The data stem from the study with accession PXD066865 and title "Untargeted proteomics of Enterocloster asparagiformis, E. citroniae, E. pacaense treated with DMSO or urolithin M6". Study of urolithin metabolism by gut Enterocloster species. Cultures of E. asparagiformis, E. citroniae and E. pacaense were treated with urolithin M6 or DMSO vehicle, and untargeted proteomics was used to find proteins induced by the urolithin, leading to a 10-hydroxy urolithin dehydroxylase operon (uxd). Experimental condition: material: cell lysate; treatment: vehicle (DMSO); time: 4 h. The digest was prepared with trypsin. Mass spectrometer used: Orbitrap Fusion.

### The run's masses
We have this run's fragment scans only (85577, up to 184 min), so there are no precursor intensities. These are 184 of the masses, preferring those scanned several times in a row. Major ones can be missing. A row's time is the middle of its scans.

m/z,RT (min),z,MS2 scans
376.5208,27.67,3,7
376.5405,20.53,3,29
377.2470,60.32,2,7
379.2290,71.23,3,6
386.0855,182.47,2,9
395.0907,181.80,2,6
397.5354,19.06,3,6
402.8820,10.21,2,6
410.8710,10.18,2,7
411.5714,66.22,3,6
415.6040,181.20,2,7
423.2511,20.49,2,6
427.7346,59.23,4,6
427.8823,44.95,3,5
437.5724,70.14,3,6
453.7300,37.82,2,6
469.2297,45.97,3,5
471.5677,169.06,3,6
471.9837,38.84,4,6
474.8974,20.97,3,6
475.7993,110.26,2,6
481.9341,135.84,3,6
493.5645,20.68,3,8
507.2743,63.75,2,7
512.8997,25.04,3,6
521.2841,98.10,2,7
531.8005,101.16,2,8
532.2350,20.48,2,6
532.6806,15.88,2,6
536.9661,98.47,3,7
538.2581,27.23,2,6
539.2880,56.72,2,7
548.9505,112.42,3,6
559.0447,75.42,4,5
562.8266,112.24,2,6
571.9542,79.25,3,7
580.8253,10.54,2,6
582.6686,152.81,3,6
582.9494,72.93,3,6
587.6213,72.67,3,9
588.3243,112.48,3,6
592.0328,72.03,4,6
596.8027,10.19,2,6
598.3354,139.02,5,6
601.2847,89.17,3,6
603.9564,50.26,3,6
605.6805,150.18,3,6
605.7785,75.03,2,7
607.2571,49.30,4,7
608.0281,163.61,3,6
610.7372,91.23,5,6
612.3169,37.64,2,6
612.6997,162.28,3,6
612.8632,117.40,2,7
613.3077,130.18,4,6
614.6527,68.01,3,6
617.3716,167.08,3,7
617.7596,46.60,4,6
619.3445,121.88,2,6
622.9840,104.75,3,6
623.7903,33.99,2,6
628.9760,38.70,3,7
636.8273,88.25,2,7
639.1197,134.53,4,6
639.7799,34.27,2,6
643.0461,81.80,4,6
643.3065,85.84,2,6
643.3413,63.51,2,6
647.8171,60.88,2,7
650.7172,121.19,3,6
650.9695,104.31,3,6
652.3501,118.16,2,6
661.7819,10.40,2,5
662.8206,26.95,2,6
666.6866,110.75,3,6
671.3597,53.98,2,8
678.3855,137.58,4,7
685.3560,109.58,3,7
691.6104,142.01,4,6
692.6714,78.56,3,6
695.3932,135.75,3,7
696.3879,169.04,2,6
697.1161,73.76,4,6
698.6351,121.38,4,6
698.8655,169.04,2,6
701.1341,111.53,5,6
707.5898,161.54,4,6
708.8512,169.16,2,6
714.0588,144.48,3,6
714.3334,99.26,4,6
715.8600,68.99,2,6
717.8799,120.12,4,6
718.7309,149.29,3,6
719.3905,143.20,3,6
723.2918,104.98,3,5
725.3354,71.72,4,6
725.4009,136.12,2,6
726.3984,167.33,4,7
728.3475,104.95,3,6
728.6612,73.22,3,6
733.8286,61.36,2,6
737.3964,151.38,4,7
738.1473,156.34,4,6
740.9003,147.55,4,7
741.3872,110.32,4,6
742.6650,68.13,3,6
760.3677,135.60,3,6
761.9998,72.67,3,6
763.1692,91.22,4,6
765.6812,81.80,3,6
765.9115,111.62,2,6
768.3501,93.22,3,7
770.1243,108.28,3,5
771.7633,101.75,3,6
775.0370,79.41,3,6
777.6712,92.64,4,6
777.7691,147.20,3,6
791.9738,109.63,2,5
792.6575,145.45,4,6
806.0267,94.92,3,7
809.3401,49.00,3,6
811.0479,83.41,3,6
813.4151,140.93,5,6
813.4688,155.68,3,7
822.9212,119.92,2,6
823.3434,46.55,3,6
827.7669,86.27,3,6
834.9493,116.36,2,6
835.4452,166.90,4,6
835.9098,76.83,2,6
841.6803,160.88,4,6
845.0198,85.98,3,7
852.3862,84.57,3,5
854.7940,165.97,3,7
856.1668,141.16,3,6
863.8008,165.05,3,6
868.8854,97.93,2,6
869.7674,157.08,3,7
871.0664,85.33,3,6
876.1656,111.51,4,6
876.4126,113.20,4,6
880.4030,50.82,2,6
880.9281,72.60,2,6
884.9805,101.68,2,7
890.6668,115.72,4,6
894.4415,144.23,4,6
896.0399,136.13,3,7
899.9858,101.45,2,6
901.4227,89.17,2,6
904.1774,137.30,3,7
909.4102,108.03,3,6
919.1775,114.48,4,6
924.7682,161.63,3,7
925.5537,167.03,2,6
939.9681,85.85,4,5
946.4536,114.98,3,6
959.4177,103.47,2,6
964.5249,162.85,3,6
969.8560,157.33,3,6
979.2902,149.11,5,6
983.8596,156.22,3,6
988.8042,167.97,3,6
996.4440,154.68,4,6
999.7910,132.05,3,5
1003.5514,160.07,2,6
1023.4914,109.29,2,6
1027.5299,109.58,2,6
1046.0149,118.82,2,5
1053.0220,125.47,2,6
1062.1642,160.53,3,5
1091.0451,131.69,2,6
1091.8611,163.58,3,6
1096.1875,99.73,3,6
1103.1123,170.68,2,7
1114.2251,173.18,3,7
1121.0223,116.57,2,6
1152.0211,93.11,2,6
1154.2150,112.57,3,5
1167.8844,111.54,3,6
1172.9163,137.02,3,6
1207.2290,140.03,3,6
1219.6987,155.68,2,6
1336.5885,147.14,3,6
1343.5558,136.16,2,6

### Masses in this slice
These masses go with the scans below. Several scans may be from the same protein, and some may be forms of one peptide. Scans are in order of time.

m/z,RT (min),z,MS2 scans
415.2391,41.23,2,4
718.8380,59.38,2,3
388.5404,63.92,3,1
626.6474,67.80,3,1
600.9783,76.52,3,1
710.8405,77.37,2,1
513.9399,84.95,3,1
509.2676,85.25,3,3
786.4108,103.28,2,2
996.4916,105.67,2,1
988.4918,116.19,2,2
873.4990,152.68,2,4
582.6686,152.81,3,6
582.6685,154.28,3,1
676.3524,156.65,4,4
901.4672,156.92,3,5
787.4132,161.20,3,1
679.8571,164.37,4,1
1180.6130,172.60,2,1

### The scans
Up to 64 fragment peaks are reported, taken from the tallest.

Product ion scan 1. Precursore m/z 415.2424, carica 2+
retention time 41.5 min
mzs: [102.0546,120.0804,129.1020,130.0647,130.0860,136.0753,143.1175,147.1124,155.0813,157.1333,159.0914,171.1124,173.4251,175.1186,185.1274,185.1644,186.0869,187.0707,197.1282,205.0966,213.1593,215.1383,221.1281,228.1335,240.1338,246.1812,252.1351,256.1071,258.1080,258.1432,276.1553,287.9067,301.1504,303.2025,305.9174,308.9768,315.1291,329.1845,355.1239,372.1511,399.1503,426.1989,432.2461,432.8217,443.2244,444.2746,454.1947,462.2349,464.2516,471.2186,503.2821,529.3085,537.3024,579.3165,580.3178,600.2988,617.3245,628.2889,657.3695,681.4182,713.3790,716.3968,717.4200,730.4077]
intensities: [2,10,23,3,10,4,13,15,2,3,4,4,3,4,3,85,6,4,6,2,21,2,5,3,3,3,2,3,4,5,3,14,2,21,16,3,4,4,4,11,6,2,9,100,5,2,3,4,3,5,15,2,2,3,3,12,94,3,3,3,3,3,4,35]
Candidate sequences: {"VLNAEGVK": "99%"}
Source protein: Probable transaldolase (tal, C0DBD3, [Clostridium] asparagiforme)
Labelled peaks:
617.3245  y6
185.1644  a2
730.4077  y7
129.1020  y1-18
303.2025  y3
213.1593  b2
147.1124  y1
503.2821  y5
600.2988  y6-17
372.1511  int(NAEG)
130.0860  y1-17
432.2461  y4
186.0869  int(NA)
258.1080  int(AEG)
315.1291  int(NAE)
187.0707  int(EG)
228.1335  int(LN)
246.1812  y2
713.3790  y7-17
102.0546  immonium E

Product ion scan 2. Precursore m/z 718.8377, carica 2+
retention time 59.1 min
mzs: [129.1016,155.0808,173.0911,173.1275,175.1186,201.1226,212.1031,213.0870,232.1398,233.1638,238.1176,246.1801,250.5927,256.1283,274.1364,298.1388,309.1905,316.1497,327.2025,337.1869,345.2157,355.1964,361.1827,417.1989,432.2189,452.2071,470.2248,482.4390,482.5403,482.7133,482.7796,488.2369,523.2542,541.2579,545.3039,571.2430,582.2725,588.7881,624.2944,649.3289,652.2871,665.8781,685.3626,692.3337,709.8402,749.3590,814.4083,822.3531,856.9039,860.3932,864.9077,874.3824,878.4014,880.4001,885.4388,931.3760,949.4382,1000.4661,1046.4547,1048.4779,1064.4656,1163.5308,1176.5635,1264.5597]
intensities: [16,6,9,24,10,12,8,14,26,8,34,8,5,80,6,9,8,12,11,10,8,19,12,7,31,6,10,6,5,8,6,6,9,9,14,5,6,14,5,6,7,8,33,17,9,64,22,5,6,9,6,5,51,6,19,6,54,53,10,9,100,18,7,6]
Candidate sequences: {"ATTVDAEGM(ox)IAEGR": "99%"}
Source protein: Probable transaldolase (tal, C0DBD3, [Clostridium] asparagiforme)
Labelled peaks:
1064.4656  y10
256.1283  b3-18
749.3590  y7
949.4382  y9
1000.4661  y10-64
878.4014  y8
685.3626  y7-64
432.2189  y4
232.1398  y2
173.1275  int(TV-28)
814.4083  y8-64
885.4388  y9-64
355.1964  b4-18
1163.5308  y11
692.3337  y6
545.3039  y5
316.1497  int(TVD)
361.1827  y3
201.1226  int(TV)
175.1186  y1
470.2248  b5-18
1046.4547  y10-18
298.1388  int(TVD-18)
541.2579  b6-18
860.3932  y8-18
173.0911  b2
417.1989  int(TTVD)
155.0808  b2-18
274.1364  b3
488.2369  b5
582.2725  y11^2

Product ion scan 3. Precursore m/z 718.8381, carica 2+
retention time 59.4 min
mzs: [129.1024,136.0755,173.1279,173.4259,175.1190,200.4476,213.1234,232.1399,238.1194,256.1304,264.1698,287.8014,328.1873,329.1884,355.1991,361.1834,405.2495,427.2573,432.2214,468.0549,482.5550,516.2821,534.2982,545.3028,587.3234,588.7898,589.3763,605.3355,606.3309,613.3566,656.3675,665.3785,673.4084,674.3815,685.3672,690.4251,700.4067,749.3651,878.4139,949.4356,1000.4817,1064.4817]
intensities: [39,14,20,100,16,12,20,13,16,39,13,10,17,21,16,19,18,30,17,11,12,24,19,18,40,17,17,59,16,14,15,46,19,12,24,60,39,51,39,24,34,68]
The same precursor as scan 2 and at about the same time. Shared peaks include scan 2's y2, y3, y4, y5, y7, y8, y9 and y10.
Candidate sequences: {"ATTVDAEGM(ox)IAEGR": "99%"}
Source protein: Probable transaldolase (tal, C0DBD3, [Clostridium] asparagiforme)
Labelled peaks:
1064.4817  y10
749.3651  y7
256.1304  b3-18
878.4139  y8
949.4356  y9
685.3672  y7-64
361.1834  y3
545.3028  y5
432.2214  y4
175.1190  y1
355.1991  b4-18
232.1399  y2

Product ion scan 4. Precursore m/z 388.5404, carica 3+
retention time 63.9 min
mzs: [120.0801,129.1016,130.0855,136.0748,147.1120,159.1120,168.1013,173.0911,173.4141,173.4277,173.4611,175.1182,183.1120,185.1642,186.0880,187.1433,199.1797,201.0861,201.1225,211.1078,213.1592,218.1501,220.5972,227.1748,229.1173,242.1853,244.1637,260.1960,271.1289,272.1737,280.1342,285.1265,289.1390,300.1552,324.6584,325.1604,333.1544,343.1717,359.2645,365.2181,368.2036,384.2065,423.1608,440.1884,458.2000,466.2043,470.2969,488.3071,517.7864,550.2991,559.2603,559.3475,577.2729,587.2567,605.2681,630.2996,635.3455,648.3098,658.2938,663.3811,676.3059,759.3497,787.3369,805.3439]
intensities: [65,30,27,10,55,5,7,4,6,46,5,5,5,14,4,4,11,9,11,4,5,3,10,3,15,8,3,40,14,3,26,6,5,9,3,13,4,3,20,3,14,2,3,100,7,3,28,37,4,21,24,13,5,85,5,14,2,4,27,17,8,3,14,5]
Candidate sequences: {"EGRDFAEVIK": "99%"}
Source protein: Probable transaldolase (tal, C0DBD3, [Clostridium] asparagiforme)
Labelled peaks:
440.1884  b4-18
587.2567  b5-18
120.0801  immonium F
147.1120  y1
260.1960  y2
488.3071  y4
129.1016  y1-18
470.2969  y4-18
658.2938  b6-18
130.0855  y1-17
359.2645  y3
229.1173  int(EV)
185.1642  int(VI-28)
787.3369  b7-18
559.3475  y5
325.1604  b3-18
201.1225  int(EV-28)
220.5972  b4-18^2
201.0861  int(AE)
300.1552  int(AEV)
242.1853  y2-18
676.3059  b6
458.2000  b4
805.3439  b7
605.2681  b5
213.1592  int(VI)
577.2729  a5
173.0911  int(AE-28)
517.7864  y9^2
648.3098  a6
211.1078  int(EV-18)
343.1717  b3

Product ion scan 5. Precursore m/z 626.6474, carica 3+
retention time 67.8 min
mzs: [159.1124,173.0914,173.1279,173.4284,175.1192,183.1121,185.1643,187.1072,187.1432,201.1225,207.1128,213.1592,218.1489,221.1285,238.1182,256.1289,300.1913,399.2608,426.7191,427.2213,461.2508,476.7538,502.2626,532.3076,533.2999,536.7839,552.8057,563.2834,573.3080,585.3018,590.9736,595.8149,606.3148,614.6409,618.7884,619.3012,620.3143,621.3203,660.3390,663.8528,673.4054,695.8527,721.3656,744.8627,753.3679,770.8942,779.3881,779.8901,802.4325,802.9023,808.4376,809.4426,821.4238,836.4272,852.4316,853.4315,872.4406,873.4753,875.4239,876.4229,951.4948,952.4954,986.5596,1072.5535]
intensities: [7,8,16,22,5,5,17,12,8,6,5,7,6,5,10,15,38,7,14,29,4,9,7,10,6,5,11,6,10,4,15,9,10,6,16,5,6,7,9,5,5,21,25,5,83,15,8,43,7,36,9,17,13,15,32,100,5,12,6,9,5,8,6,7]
Relative to scan 3, the neutral mass is about 441.26 Da heavier. Moved by the same mass: that scan's y2 to 673.4054 (y6 here), y3 to 802.4325 (y7 here), y4 to 873.4753 (y8 here), y5 to 986.5596 (y9 here).
Candidate sequences: {"ATTVDAEGM(ox)IAEGREIAK": "99%"}
Source protein: Probable transaldolase (tal, C0DBD3, [Clostridium] asparagiforme)
Labelled peaks:
853.4315  y16^2
753.3679  y14^2
802.9023  y15^2
721.3656  y14-64^2
695.8527  y13^2
256.1289  b3-18
821.4238  y16-64^2
873.4753  y8
660.3390  y12^2
595.8149  y11^2
173.0914  b2
802.4325  y7
201.1225  y2-17
218.1489  y2
986.5596  y9
663.8528  y13-64^2
673.4054  y6
744.8627  y14-17^2

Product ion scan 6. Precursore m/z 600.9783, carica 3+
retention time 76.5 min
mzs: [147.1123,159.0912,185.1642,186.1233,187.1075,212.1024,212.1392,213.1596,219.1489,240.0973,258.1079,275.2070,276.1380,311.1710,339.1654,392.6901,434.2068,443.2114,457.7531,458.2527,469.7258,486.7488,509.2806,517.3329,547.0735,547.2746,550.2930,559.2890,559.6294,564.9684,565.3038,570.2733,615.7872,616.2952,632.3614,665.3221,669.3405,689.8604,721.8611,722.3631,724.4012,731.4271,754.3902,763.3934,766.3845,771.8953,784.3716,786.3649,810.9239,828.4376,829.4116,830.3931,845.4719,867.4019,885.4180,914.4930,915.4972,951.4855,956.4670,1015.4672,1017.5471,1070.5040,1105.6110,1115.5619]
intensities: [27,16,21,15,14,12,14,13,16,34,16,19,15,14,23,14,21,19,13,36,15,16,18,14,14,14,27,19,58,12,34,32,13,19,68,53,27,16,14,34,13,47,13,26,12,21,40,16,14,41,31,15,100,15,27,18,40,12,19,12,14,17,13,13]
Candidate sequences: {"M(ox)KFFVDTANVDEIKK": "95%"}
Source protein: a variant or close relative of Probable transaldolase (tal, C0DBD3, [Clostridium] asparagiforme)
Labelled peaks:
845.4719  y7
632.3614  y5
731.4271  y6
828.4376  y7-17
784.3716  b6
570.2733  b4
885.4180  b7
669.3405  b5
147.1123  y1
763.3934  y13^2
434.2068  b7-18^2
443.2114  b7^2
956.4670  b8
275.2070  y2
509.2806  y9^2
1070.5040  b9
689.8604  y12^2
469.7258  b8-18^2
867.4019  b7-18
276.1380  b2
517.3329  y4
1017.5471  y9
212.1392  b2-64
392.6901  b6^2
754.3902  y13-18^2
1115.5619  y10-17
212.1024  b3^2

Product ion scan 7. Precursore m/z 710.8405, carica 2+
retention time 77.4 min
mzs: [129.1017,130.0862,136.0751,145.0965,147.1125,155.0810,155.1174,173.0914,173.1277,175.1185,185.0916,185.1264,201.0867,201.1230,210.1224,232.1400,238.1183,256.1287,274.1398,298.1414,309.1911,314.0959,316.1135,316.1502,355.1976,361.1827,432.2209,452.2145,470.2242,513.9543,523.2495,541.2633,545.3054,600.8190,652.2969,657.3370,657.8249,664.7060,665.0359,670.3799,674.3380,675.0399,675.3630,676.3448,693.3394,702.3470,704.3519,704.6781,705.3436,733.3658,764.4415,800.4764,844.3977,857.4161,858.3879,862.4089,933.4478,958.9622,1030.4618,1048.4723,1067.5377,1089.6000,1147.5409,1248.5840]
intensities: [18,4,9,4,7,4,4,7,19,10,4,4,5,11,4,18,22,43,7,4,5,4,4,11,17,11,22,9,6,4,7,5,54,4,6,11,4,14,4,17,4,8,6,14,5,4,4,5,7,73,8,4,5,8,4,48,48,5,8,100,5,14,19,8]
Against scan 2, this peptide measures about 15.99 Da lighter. Shared peaks include that scan's b2, b3, y1, y2, y3, y4 and y5. Shifted by that mass: scan 2's y6 to 676.3448, y7 to 733.3658, y8 to 862.4089, y9 to 933.4478, y10 to 1048.4723.
Candidate sequences: {"ATTVDAEGMIAEGR": "99%"}
Source protein: Probable transaldolase (tal, C0DBD3, [Clostridium] asparagiforme)
Labelled peaks:
1048.4723  y10
733.3658  y7
545.3054  y5
862.4089  y8
933.4478  y9
256.1287  b3-18
432.2209  y4
1147.5409  y11
173.1277  int(TV-28)
232.1400  y2
355.1976  b4-18
676.3448  y6
316.1502  int(TVD)
361.1827  y3
201.1230  int(TV)
175.1185  y1
1248.5840  y12
1030.4618  y10-18
274.1398  b3
173.0914  b2
470.2242  b5-18
541.2633  b6-18
201.0867  int(AE)
844.3977  y8-18
155.0810  b2-18
185.1264  int(IA)
298.1414  int(TVD-18)
145.0965  a2
316.1135  int(DAE)

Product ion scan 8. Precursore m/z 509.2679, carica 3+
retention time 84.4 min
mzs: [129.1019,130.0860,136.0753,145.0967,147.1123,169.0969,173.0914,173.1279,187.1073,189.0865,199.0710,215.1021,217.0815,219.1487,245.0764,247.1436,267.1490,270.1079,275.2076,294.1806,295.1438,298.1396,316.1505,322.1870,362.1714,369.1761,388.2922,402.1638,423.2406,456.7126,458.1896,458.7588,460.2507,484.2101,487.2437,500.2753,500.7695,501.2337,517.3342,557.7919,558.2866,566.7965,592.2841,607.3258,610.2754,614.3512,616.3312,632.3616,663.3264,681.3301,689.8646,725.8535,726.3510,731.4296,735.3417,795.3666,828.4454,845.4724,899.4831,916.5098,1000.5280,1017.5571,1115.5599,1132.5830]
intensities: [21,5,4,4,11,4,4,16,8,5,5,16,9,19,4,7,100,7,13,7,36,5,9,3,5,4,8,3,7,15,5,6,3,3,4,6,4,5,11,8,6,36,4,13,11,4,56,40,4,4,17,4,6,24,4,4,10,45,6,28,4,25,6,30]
Against scan 6, this peptide measures about 275.13 Da lighter. Shared peaks include that scan's y1, y2, y4, y5, y6, y7, y9 and y12^2. Shifted by that mass: that scan's b4 to 295.1438 (b2 here), b8 to 681.3301 (b6 here), b9 to 795.3666 (b7 here).
Candidate sequences: {"FFVDTANVDEIKK": "95%"}
Source protein: a variant or close relative of Probable transaldolase (tal, C0DBD3, [Clostridium] asparagiforme)
Labelled peaks:
267.1490  a2
616.3312  y11^2
845.4724  y7
632.3616  y5
295.1438  b2
566.7965  y10^2
1132.5830  y10
916.5098  y8
1017.5571  y9
731.4296  y6
129.1019  y1-18
219.1487  int(FV-28)
689.8646  y12^2
215.1021  int(VD)
607.3258  y11-18^2
275.2076  y2
517.3342  y4
147.1123  y1
828.4454  y7-17
316.1505  int(VDT)
217.0815  int(DT)
388.2922  y3
187.1073  int(VD-28)
557.7919  y10-18^2
423.2406  y7^2
247.1436  int(FV)
458.7588  y8^2
1115.5599  y10-17
558.2866  y10-17^2
899.4831  y8-17
500.2753  y9-18^2
298.1396  int(VDT-18)
362.1714  int(FVD)
130.0860  y1-17
199.0710  int(DT-18)
189.0865  int(DT-28)
458.1896  int(NVDE)
614.3512  y5-18
500.7695  y9-17^2
1000.5280  y9-17
145.0967  int(TA-28)
173.0914  int(TA)
795.3666  b7
681.3301  b6
245.0764  int(DE)
402.1638  int(DTAN)

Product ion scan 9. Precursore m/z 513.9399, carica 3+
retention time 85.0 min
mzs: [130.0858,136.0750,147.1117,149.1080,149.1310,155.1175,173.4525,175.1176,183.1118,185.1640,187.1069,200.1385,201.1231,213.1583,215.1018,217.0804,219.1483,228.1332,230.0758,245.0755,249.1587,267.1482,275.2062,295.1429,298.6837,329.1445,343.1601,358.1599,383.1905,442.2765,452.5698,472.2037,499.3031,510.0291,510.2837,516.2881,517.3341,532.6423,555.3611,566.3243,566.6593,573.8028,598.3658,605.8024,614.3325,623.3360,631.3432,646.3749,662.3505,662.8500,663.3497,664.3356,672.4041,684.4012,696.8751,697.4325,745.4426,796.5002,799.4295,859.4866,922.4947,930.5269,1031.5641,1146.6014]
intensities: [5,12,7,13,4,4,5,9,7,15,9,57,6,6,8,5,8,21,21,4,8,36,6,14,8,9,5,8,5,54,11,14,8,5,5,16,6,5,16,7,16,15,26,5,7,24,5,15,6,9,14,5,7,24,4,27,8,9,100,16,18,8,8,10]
Candidate sequences: {"FFVDTANVEEIKK": "99%"}
Source protein: Probable transaldolase (tal, C0DBD3, [Clostridium] asparagiforme)
Labelled peaks:
267.1482  a2
623.3360  y11^2
859.4866  y7
516.2881  y9^2
573.8028  y10^2
646.3749  y5
295.1429  b2
472.2037  int(NVEE)
1146.6014  y10
1031.5641  y9
358.1599  int(VEE)
745.4426  y6
930.5269  y8
147.1117  y1
614.3325  y11-18^2
275.2062  y2
517.3341  y4
130.0858  y1-17
343.1601  int(NVE)
696.8751  y12^2

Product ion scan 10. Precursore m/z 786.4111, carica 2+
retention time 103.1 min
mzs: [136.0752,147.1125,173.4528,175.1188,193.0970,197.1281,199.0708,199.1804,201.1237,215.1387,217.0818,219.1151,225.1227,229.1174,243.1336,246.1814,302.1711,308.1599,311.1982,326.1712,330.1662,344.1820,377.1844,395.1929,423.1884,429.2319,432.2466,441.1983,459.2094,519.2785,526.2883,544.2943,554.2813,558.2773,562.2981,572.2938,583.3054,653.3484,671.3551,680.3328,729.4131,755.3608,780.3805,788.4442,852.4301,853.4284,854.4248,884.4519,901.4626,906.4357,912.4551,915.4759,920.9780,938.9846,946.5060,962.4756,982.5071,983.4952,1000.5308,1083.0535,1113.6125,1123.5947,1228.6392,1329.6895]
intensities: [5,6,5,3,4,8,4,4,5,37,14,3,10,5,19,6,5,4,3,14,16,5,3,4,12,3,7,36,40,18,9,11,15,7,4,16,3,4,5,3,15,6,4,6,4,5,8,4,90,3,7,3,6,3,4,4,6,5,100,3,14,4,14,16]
Candidate sequences: {"EITDIVDGPISGEVK": "99%"}
Source protein: Probable transaldolase (tal, C0DBD3, [Clostridium] asparagiforme)
Labelled peaks:
1000.5308  y10
901.4626  y9
459.2094  b4
215.1387  a2
441.1983  b4-18
243.1336  b2
519.2785  y5
572.2938  b5
330.1662  int(ITD)
1329.6895  y13
554.2813  b5-18
729.4131  y7
1113.6125  y11
326.1712  b3-18
1228.6392  y12
217.0818  int(TD)
544.2943  a5
225.1227  b2-18
432.2466  y4
982.5071  y10-18
147.1125  y1
246.1814  y2
201.1237  int(IS)
344.1820  b3
983.4952  y10-17
671.3551  b6
229.1174  int(DI)
653.3484  b6-18
199.0708  int(TD-18)
583.3054  int(PISGEV)
429.2319  int(TDIV)

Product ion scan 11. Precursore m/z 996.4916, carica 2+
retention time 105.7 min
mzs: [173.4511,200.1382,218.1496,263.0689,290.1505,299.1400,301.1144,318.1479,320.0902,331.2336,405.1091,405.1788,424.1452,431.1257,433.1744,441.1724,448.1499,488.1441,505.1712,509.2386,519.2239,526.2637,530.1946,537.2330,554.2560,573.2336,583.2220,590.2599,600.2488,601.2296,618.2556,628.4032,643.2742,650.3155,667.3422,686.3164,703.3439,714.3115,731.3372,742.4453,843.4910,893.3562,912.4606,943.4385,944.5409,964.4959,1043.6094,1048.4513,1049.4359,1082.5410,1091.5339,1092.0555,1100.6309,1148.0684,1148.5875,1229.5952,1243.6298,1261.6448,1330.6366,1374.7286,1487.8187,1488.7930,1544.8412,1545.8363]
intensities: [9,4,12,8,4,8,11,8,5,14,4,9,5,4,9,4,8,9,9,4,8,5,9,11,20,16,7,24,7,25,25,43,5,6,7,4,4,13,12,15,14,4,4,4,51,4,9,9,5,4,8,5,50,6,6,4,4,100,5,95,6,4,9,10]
Candidate sequences: {"ANDM[+15.9949]GIIC[+58.0055]GVTTNPSLIAK": "90%"}
Source protein: Probable transaldolase (tal, C0DBD3, [Clostridium] asparagiforme)
Labelled peaks:
1261.6448  y12
1374.7286  y13
944.5409  y9
1100.6309  y11
628.4032  y6
618.2556  b6
601.2296  b6-17
590.2599  a6
554.2560  b6-64
742.4453  y7
331.2336  y3
843.4910  y8
714.3115  b7-17
218.1496  y2
731.3372  b7
301.1144  b3
1545.8363  y15 13C
1043.6094  y10
488.1441  b5-17
1544.8412  y15
433.1744  int(DM[+15.9949]GI)
505.1712  b5
1048.4513  b10
318.1479  int(M[+15.9949]GI)
448.1499  b4
263.0689  int(DM[+15.9949])
600.2488  b6-18
667.3422  b7-64
1487.8187  y14
320.0902  int(DM[+15.9949]G)
703.3439  a7
431.1257  b4-17
441.1724  b5-64
964.4959  precursor-64^2
1243.6298  y12-18
200.1382  y2-18

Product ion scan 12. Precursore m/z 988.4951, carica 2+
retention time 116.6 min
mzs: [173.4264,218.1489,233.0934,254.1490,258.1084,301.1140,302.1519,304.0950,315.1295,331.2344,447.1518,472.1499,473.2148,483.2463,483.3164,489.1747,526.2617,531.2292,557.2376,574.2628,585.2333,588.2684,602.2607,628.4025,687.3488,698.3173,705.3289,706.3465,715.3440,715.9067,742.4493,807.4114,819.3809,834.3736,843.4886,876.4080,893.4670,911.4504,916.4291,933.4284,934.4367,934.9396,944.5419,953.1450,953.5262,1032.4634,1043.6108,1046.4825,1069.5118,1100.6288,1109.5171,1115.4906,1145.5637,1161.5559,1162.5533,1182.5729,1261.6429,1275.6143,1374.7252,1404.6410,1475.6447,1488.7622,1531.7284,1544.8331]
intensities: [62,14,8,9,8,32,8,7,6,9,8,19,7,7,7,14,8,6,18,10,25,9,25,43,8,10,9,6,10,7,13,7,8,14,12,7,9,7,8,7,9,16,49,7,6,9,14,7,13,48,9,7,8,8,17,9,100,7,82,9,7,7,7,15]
Against scan 11, this peptide measures about 15.99 Da lighter. Shared peaks include scan 11's y7, y8, y9, y10, y11, y12, y13 and y15. Moved by the same mass: scan 11's b5 to 489.1747, b6 to 602.2607, b7 to 715.3440.
Candidate sequences: {"ANDMGIIC[+58.0055]GVTTNPSLIAK": "90%"}
Source protein: Probable transaldolase (tal, C0DBD3, [Clostridium] asparagiforme)
Labelled peaks:
1261.6429  y12
1374.7252  y13
944.5419  y9
1100.6288  y11
628.4025  y6
301.1140  b3
602.2607  b6
585.2333  b6-17
472.1499  b5-17
1544.8331  y15
1043.6108  y10
218.1489  y2
489.1747  b5
742.4493  y7
843.4886  y8
574.2628  a6
698.3173  b7-17
715.3440  b7
331.2344  y3
687.3488  a7
302.1519  int(MGI)
1115.4906  b11-18
304.0950  int(DMG)

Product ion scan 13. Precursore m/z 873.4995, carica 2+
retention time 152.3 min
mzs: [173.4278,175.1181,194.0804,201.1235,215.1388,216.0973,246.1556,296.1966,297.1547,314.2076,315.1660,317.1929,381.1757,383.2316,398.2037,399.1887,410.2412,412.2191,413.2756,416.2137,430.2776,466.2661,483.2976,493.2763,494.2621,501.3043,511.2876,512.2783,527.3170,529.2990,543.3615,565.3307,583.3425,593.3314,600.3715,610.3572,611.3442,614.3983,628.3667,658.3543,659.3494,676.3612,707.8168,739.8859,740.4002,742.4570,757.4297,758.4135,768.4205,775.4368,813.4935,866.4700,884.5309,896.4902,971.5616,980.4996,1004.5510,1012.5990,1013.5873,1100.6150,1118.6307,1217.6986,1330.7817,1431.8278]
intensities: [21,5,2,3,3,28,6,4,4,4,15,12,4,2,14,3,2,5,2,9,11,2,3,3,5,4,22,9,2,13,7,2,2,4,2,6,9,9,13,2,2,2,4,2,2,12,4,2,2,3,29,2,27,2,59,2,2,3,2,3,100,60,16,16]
Candidate sequences: {"TNVTLVFSAAQALLAAR": "99%"}
Source protein: Probable transaldolase (tal, C0DBD3, [Clostridium] asparagiforme)
Labelled peaks:
1118.6307  y11
1217.6986  y12
971.5616  y10
813.4935  y8
216.0973  b2
884.5309  y9
511.2876  b5-18
1330.7817  y13
1431.8278  y14
315.1660  b3
398.2037  b4-18
628.3667  b6
529.2990  b5
317.1929  y3
742.4570  y7
430.2776  y4
416.2137  b4
614.3983  y6
611.3442  b6-17
543.3615  y5
610.3572  b6-18
246.1556  y2
175.1181  y1
297.1547  b3-18
501.3043  a5
296.1966  int(VTL-18)
314.2076  int(VTL)
757.4297  b7-18
775.4368  b7
399.1887  b4-17
215.1388  int(TL)
201.1235  int(VT)
1100.6150  y11-18
758.4135  b7-17
600.3715  a6
413.2756  int(VTLV)

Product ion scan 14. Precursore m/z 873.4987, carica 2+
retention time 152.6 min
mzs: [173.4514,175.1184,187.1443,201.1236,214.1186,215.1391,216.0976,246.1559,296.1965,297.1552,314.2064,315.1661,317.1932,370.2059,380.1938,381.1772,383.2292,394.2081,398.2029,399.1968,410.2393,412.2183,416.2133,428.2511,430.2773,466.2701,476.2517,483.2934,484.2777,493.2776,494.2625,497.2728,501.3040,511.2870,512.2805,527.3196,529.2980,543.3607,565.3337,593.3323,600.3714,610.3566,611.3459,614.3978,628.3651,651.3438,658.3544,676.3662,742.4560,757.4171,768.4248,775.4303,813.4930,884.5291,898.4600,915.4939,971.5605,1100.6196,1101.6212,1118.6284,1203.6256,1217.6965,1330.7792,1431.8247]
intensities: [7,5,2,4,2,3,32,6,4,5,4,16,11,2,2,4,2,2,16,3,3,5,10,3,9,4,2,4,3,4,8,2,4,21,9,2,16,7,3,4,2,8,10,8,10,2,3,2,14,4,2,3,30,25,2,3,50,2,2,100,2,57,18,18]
Same precursor as scan 13 and at about the same time. Shared peaks include scan 13's y7, y8, y9, y10, y11, y12, y13 and y14.
Candidate sequences: {"TNVTLVFSAAQALLAAR": "99%"}
Source protein: Probable transaldolase (tal, C0DBD3, [Clostridium] asparagiforme)
Labelled peaks:
1118.6284  y11
1217.6965  y12
971.5605  y10
216.0976  b2
813.4930  y8
884.5291  y9
511.2870  b5-18
1330.7792  y13
1431.8247  y14
398.2029  b4-18
529.2980  b5
315.1661  b3
742.4560  y7
317.1932  y3
628.3651  b6
416.2133  b4
430.2773  y4
614.3978  y6
610.3566  b6-18
543.3607  y5
246.1559  y2
175.1184  y1
297.1552  b3-18
501.3040  a5
757.4171  b7-18
296.1965  int(VTL-18)
314.2064  int(VTL)
201.1236  int(VT)
215.1391  int(TL)
428.2511  int(NVTL)
775.4303  b7
915.4939  b9-18
600.3714  a6
1101.6212  y11-18 13C
1100.6196  y11-18
187.1443  int(TL-28)
1203.6256  b12
214.1186  int(NV)

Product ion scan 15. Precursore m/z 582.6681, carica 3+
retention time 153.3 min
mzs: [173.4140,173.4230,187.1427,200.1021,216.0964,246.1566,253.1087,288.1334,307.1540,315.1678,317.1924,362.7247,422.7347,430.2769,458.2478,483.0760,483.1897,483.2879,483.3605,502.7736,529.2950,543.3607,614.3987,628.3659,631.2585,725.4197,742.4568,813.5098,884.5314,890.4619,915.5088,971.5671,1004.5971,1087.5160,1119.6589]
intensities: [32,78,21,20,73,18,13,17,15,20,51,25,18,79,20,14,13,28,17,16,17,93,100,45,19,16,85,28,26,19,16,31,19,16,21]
The same neutral mass as scan 14, in a different charge state. The peaks in common include scan 14's y2, y3, y4, y5, y6, y7, y9 and y10.
Candidate sequences: {"TNVTLVFSAAQALLAAR": "99%"}
Source protein: Probable transaldolase (tal, C0DBD3, [Clostridium] asparagiforme)
Labelled peaks:
614.3987  y6
543.3607  y5
742.4568  y7
430.2769  y4
216.0964  b2
317.1924  y3
628.3659  b6
971.5671  y10
884.5314  y9
200.1021  int(AQ)
315.1678  b3
246.1566  y2
529.2950  b5
725.4197  y7-17

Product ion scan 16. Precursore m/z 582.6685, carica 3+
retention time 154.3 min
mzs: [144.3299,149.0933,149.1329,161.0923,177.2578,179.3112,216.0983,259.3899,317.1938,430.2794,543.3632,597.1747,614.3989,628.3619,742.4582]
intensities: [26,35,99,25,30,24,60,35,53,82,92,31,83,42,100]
Same neutral mass as scan 13, in a different charge state, but 2 min later. The peaks in common include that scan's b2, b6, y3, y4, y5, y6 and y7.
Candidate sequences: {"TNVTLVFSAAQALLAAR": "90%"}
Source protein: Probable transaldolase (tal, C0DBD3, [Clostridium] asparagiforme)
Labelled peaks:
742.4582  y7
543.3632  y5
614.3989  y6
430.2794  y4
216.0983  b2
317.1938  y3
628.3619  b6

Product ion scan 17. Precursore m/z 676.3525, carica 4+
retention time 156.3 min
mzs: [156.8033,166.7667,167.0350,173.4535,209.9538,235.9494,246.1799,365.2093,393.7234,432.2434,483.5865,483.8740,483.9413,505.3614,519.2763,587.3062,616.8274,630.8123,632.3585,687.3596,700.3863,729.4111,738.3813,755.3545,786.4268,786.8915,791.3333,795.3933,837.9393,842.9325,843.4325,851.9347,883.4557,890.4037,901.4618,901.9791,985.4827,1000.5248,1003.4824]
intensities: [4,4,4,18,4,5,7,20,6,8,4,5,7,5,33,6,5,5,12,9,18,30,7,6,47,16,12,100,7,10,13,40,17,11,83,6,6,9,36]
Relative to scan 10, the neutral mass is about 1130.57 Da heavier. The peaks in common include that scan's y2, y4, y5, y7, y9 and y10.
Candidate sequences: {"EGRDFGEVIKEITDIVDGPISGEVK": "99%"}
Source protein: a variant or close relative of Probable transaldolase (tal, C0DBD3, [Clostridium] asparagiforme)
Labelled peaks:
795.3933  b14^2
901.4618  y9
786.4268  y8
851.9347  b15^2
1003.4824  b9
519.2763  y5
729.4111  y7
365.2093  y7^2
883.4557  y9-18
786.8915  b14-17^2
843.4325  b15-17^2
791.3333  b7
632.3585  y6
890.4037  b8
842.9325  b15-18^2
1000.5248  y10
687.3596  b12^2
432.2434  y4
246.1799  y2
393.7234  y8^2
985.4827  b9-18
630.8123  b11^2

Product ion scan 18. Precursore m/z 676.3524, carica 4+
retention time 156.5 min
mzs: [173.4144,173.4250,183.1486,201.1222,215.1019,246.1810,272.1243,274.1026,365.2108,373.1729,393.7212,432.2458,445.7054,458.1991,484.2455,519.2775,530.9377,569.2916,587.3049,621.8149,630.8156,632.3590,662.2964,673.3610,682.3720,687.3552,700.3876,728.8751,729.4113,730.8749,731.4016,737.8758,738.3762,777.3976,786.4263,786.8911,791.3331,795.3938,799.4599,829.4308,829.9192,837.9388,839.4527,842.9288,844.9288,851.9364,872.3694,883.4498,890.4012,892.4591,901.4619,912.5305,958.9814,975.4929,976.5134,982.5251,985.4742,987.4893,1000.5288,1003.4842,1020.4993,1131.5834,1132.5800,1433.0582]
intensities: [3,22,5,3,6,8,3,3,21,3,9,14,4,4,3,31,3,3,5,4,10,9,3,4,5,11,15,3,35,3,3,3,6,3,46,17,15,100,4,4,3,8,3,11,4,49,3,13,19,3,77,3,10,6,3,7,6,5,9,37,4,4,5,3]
The same precursor as scan 17 and at about the same time. The peaks in common include that scan's y5, y6, y7, y7^2, y8, y8^2, y9 and y10.
Candidate sequences: {"EGRDFGEVIKEITDIVDGPISGEVK": "99%"}
Source protein: a variant or close relative of Probable transaldolase (tal, C0DBD3, [Clostridium] asparagiforme)
Labelled peaks:
795.3938  b14^2
901.4619  y9
851.9364  b15^2
786.4263  y8
1003.4842  b9
729.4113  y7
519.2775  y5
365.2108  y7^2
890.4012  b8
791.3331  b7
432.2458  y4
883.4498  y9-18
842.9288  b15-18^2
687.3552  b12^2
630.8156  b11^2
958.9814  b17^2
393.7212  y8^2
632.3590  y6
1000.5288  y10
246.1810  y2
982.5251  y10-18
215.1019  int(VD)
985.4742  b9-18
975.4929  a9
987.4893  b18^2
1132.5800  b10 13C
621.8149  b11-18^2
445.7054  b8^2
1131.5834  b10
458.1991  b4
777.3976  y15-18^2
892.4591  b16-18^2
201.1222  int(IS)
274.1026  int(SGE)
737.8758  b13^2
272.1243  int(VDG)
839.4527  y23^3
373.1729  int(SGEV)
728.8751  b13-18^2
662.2964  b6

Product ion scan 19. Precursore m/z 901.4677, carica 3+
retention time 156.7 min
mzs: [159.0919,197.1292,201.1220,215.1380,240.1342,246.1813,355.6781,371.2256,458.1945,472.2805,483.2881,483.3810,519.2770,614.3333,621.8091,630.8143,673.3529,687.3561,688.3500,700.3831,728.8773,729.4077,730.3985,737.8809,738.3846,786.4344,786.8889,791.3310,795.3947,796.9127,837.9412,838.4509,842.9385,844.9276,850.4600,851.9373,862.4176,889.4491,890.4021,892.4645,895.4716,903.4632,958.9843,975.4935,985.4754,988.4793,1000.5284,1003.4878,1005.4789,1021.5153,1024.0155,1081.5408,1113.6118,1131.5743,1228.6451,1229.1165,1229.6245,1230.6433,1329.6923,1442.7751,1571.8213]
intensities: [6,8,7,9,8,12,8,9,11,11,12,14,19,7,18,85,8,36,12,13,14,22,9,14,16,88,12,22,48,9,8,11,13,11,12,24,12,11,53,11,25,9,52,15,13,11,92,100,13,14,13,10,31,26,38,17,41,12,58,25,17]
The same neutral mass as scan 17, at another charge and at about the same time. Shared peaks include that scan's b12^2, b14^2, b15^2, y2, y5, y7, y8 and y10.
Candidate sequences: {"EGRDFGEVIKEITDIVDGPISGEVK": "99%"}
Source protein: a variant or close relative of Probable transaldolase (tal, C0DBD3, [Clostridium] asparagiforme)
Labelled peaks:
1003.4878  b9
1000.5284  y10
786.4344  y8
630.8143  b11^2
1329.6923  y13
890.4021  b8
958.9843  b17^2
795.3947  b14^2
1229.6245  b23^2 13C
1228.6451  y12
687.3561  b12^2
1113.6118  y11
1131.5743  b10
895.4716  precursor-18^3
1442.7751  y14
851.9373  b15^2
729.4077  y7
791.3310  b7
519.2770  y5
621.8091  b11-18^2
1571.8213  y15
1229.1165  b23^2
738.3846  b13^2 13C
975.4935  a9
728.8773  b13-18^2
737.8809  b13^2
985.4754  b9-18
842.9385  b15-18^2
246.1813  y2
786.8889  b14-17^2
850.4600  y16^2
472.2805  int(KEIT)
458.1945  b4
892.4645  b16-18^2
215.1380  int(IT)
197.1292  int(IT-18)
201.1220  int(IS)

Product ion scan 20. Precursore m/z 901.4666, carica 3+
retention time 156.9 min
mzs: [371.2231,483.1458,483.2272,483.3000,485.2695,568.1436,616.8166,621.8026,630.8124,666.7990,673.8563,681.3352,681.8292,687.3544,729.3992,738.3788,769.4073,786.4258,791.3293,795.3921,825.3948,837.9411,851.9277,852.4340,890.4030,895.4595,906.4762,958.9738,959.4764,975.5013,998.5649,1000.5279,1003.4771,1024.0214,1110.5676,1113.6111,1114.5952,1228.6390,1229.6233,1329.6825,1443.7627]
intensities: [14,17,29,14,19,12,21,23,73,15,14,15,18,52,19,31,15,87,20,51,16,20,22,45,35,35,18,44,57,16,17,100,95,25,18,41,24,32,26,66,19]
Same neutral mass as scan 18, at another charge and at about the same time. Shared peaks include that scan's b9, b11^2, b12^2, b14^2, b15^2, b17^2, y8 and y10.
Candidate sequences: {"EGRDFGEVIKEITDIVDGPISGEVK": "90%"}
Source protein: a variant or close relative of Probable transaldolase (tal, C0DBD3, [Clostridium] asparagiforme)
Labelled peaks:
1000.5279  y10
1003.4771  b9
786.4258  y8
630.8124  b11^2
1329.6825  y13
959.4764  b17^2 13C
687.3544  b12^2
795.3921  b14^2
852.4340  b15^2 13C
958.9738  b17^2
1113.6111  y11
890.4030  b8
895.4595  precursor-18^3
1228.6390  y12
621.8026  b11-18^2
851.9277  b15^2
791.3293  b7
769.4073  y8-17

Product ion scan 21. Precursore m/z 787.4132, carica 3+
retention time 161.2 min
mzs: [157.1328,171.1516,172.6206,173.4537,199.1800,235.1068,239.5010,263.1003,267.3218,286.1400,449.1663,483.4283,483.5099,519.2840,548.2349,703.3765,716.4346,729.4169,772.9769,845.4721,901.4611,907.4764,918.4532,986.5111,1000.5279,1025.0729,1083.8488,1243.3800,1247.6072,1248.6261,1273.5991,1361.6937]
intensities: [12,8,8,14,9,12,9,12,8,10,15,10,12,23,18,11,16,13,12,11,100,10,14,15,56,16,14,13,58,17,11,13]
Compared with scan 20, this peptide measures about 342.16 Da lighter. Shared peaks include that scan's y10. Moved by the same mass: that scan's b7 to 449.1663 (b4 here), b8 to 548.2349 (b5 here).
Candidate sequences: {"DFGEVIKEITDIVDGPISGEVK": "90%"}
Source protein: a variant or close relative of Probable transaldolase (tal, C0DBD3, [Clostridium] asparagiforme)
Labelled peaks:
901.4611  y9
1247.6072  b11
1000.5279  y10
519.2840  y5
548.2349  b5
449.1663  b4
918.4532  b8
729.4169  y7
263.1003  b2
235.1068  a2
286.1400  int(GEV)

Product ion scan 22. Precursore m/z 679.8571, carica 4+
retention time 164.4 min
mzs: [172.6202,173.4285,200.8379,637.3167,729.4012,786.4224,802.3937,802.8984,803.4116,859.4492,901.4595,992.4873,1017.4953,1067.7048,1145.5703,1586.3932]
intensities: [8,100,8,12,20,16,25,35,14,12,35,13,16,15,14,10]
Candidate sequences: {"EGRDFAEVIKEITDIVDGPISGEVK": "60%", "something else": "40%"}
Source protein: Probable transaldolase (tal, C0DBD3, [Clostridium] asparagiforme), if the peptide is right
Labelled peaks:
802.8984  b14^2 13C
901.4595  y9
802.3937  b14^2
729.4012  y7
786.4224  y8
1017.4953  b9
1145.5703  b10

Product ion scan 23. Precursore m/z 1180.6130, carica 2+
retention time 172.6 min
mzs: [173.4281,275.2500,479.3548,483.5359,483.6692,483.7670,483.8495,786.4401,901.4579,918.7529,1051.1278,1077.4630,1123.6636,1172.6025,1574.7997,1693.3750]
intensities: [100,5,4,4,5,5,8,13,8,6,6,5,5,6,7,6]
Candidate sequences: {"DFGEVIKEITDIVDGPISGEVK": "60%", "something else": "40%"}
Source protein: a variant or close relative of Probable transaldolase (tal, C0DBD3, [Clostridium] asparagiforme), if the peptide is right
Labelled peaks:
786.4401  y8
901.4579  y9
1574.7997  b14

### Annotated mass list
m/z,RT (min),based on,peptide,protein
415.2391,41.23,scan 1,VLNAEGVK,tal
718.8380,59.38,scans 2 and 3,ATTVDAEGM(ox)IAEGR,tal
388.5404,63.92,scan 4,EGRDFAEVIK,tal
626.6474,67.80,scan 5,ATTVDAEGM(ox)IAEGREIAK,tal
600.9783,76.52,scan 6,M(ox)KFFVDTANVDEIKK,a variant or close relative of tal
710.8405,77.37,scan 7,ATTVDAEGMIAEGR,tal
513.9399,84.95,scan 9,FFVDTANVEEIKK,tal
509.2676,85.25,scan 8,FFVDTANVDEIKK,a variant or close relative of tal
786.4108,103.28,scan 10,EITDIVDGPISGEVK,tal
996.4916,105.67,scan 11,ANDM[+15.9949]GIIC[+58.0055]GVTTNPSLIAK,tal
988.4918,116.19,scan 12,ANDMGIIC[+58.0055]GVTTNPSLIAK,tal
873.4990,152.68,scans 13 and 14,TNVTLVFSAAQALLAAR,tal
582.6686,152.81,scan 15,TNVTLVFSAAQALLAAR,tal
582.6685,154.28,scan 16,TNVTLVFSAAQALLAAR,tal
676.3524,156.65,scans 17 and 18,EGRDFGEVIKEITDIVDGPISGEVK,a variant or close relative of tal
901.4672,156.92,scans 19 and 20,EGRDFGEVIKEITDIVDGPISGEVK,a variant or close relative of tal
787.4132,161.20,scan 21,DFGEVIKEITDIVDGPISGEVK,a variant or close relative of tal
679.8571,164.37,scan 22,EGRDFAEVIKEITDIVDGPISGEVK (uncertain),"tal, if the peptide is right"
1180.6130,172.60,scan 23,DFGEVIKEITDIVDGPISGEVK (uncertain),"a variant or close relative of tal, if the peptide is right"

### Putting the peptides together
- Scans 1, 2, 3, 4, 5, 6, 7, 8, 9, 10, 11, 12, 13, 14, 15, 16, 17, 18, 19, 20 and 21: 12 peptides of Probable transaldolase (tal, C0DBD3, [Clostridium] asparagiforme) or of its close relatives. Scans 22 and 23 may belong here too.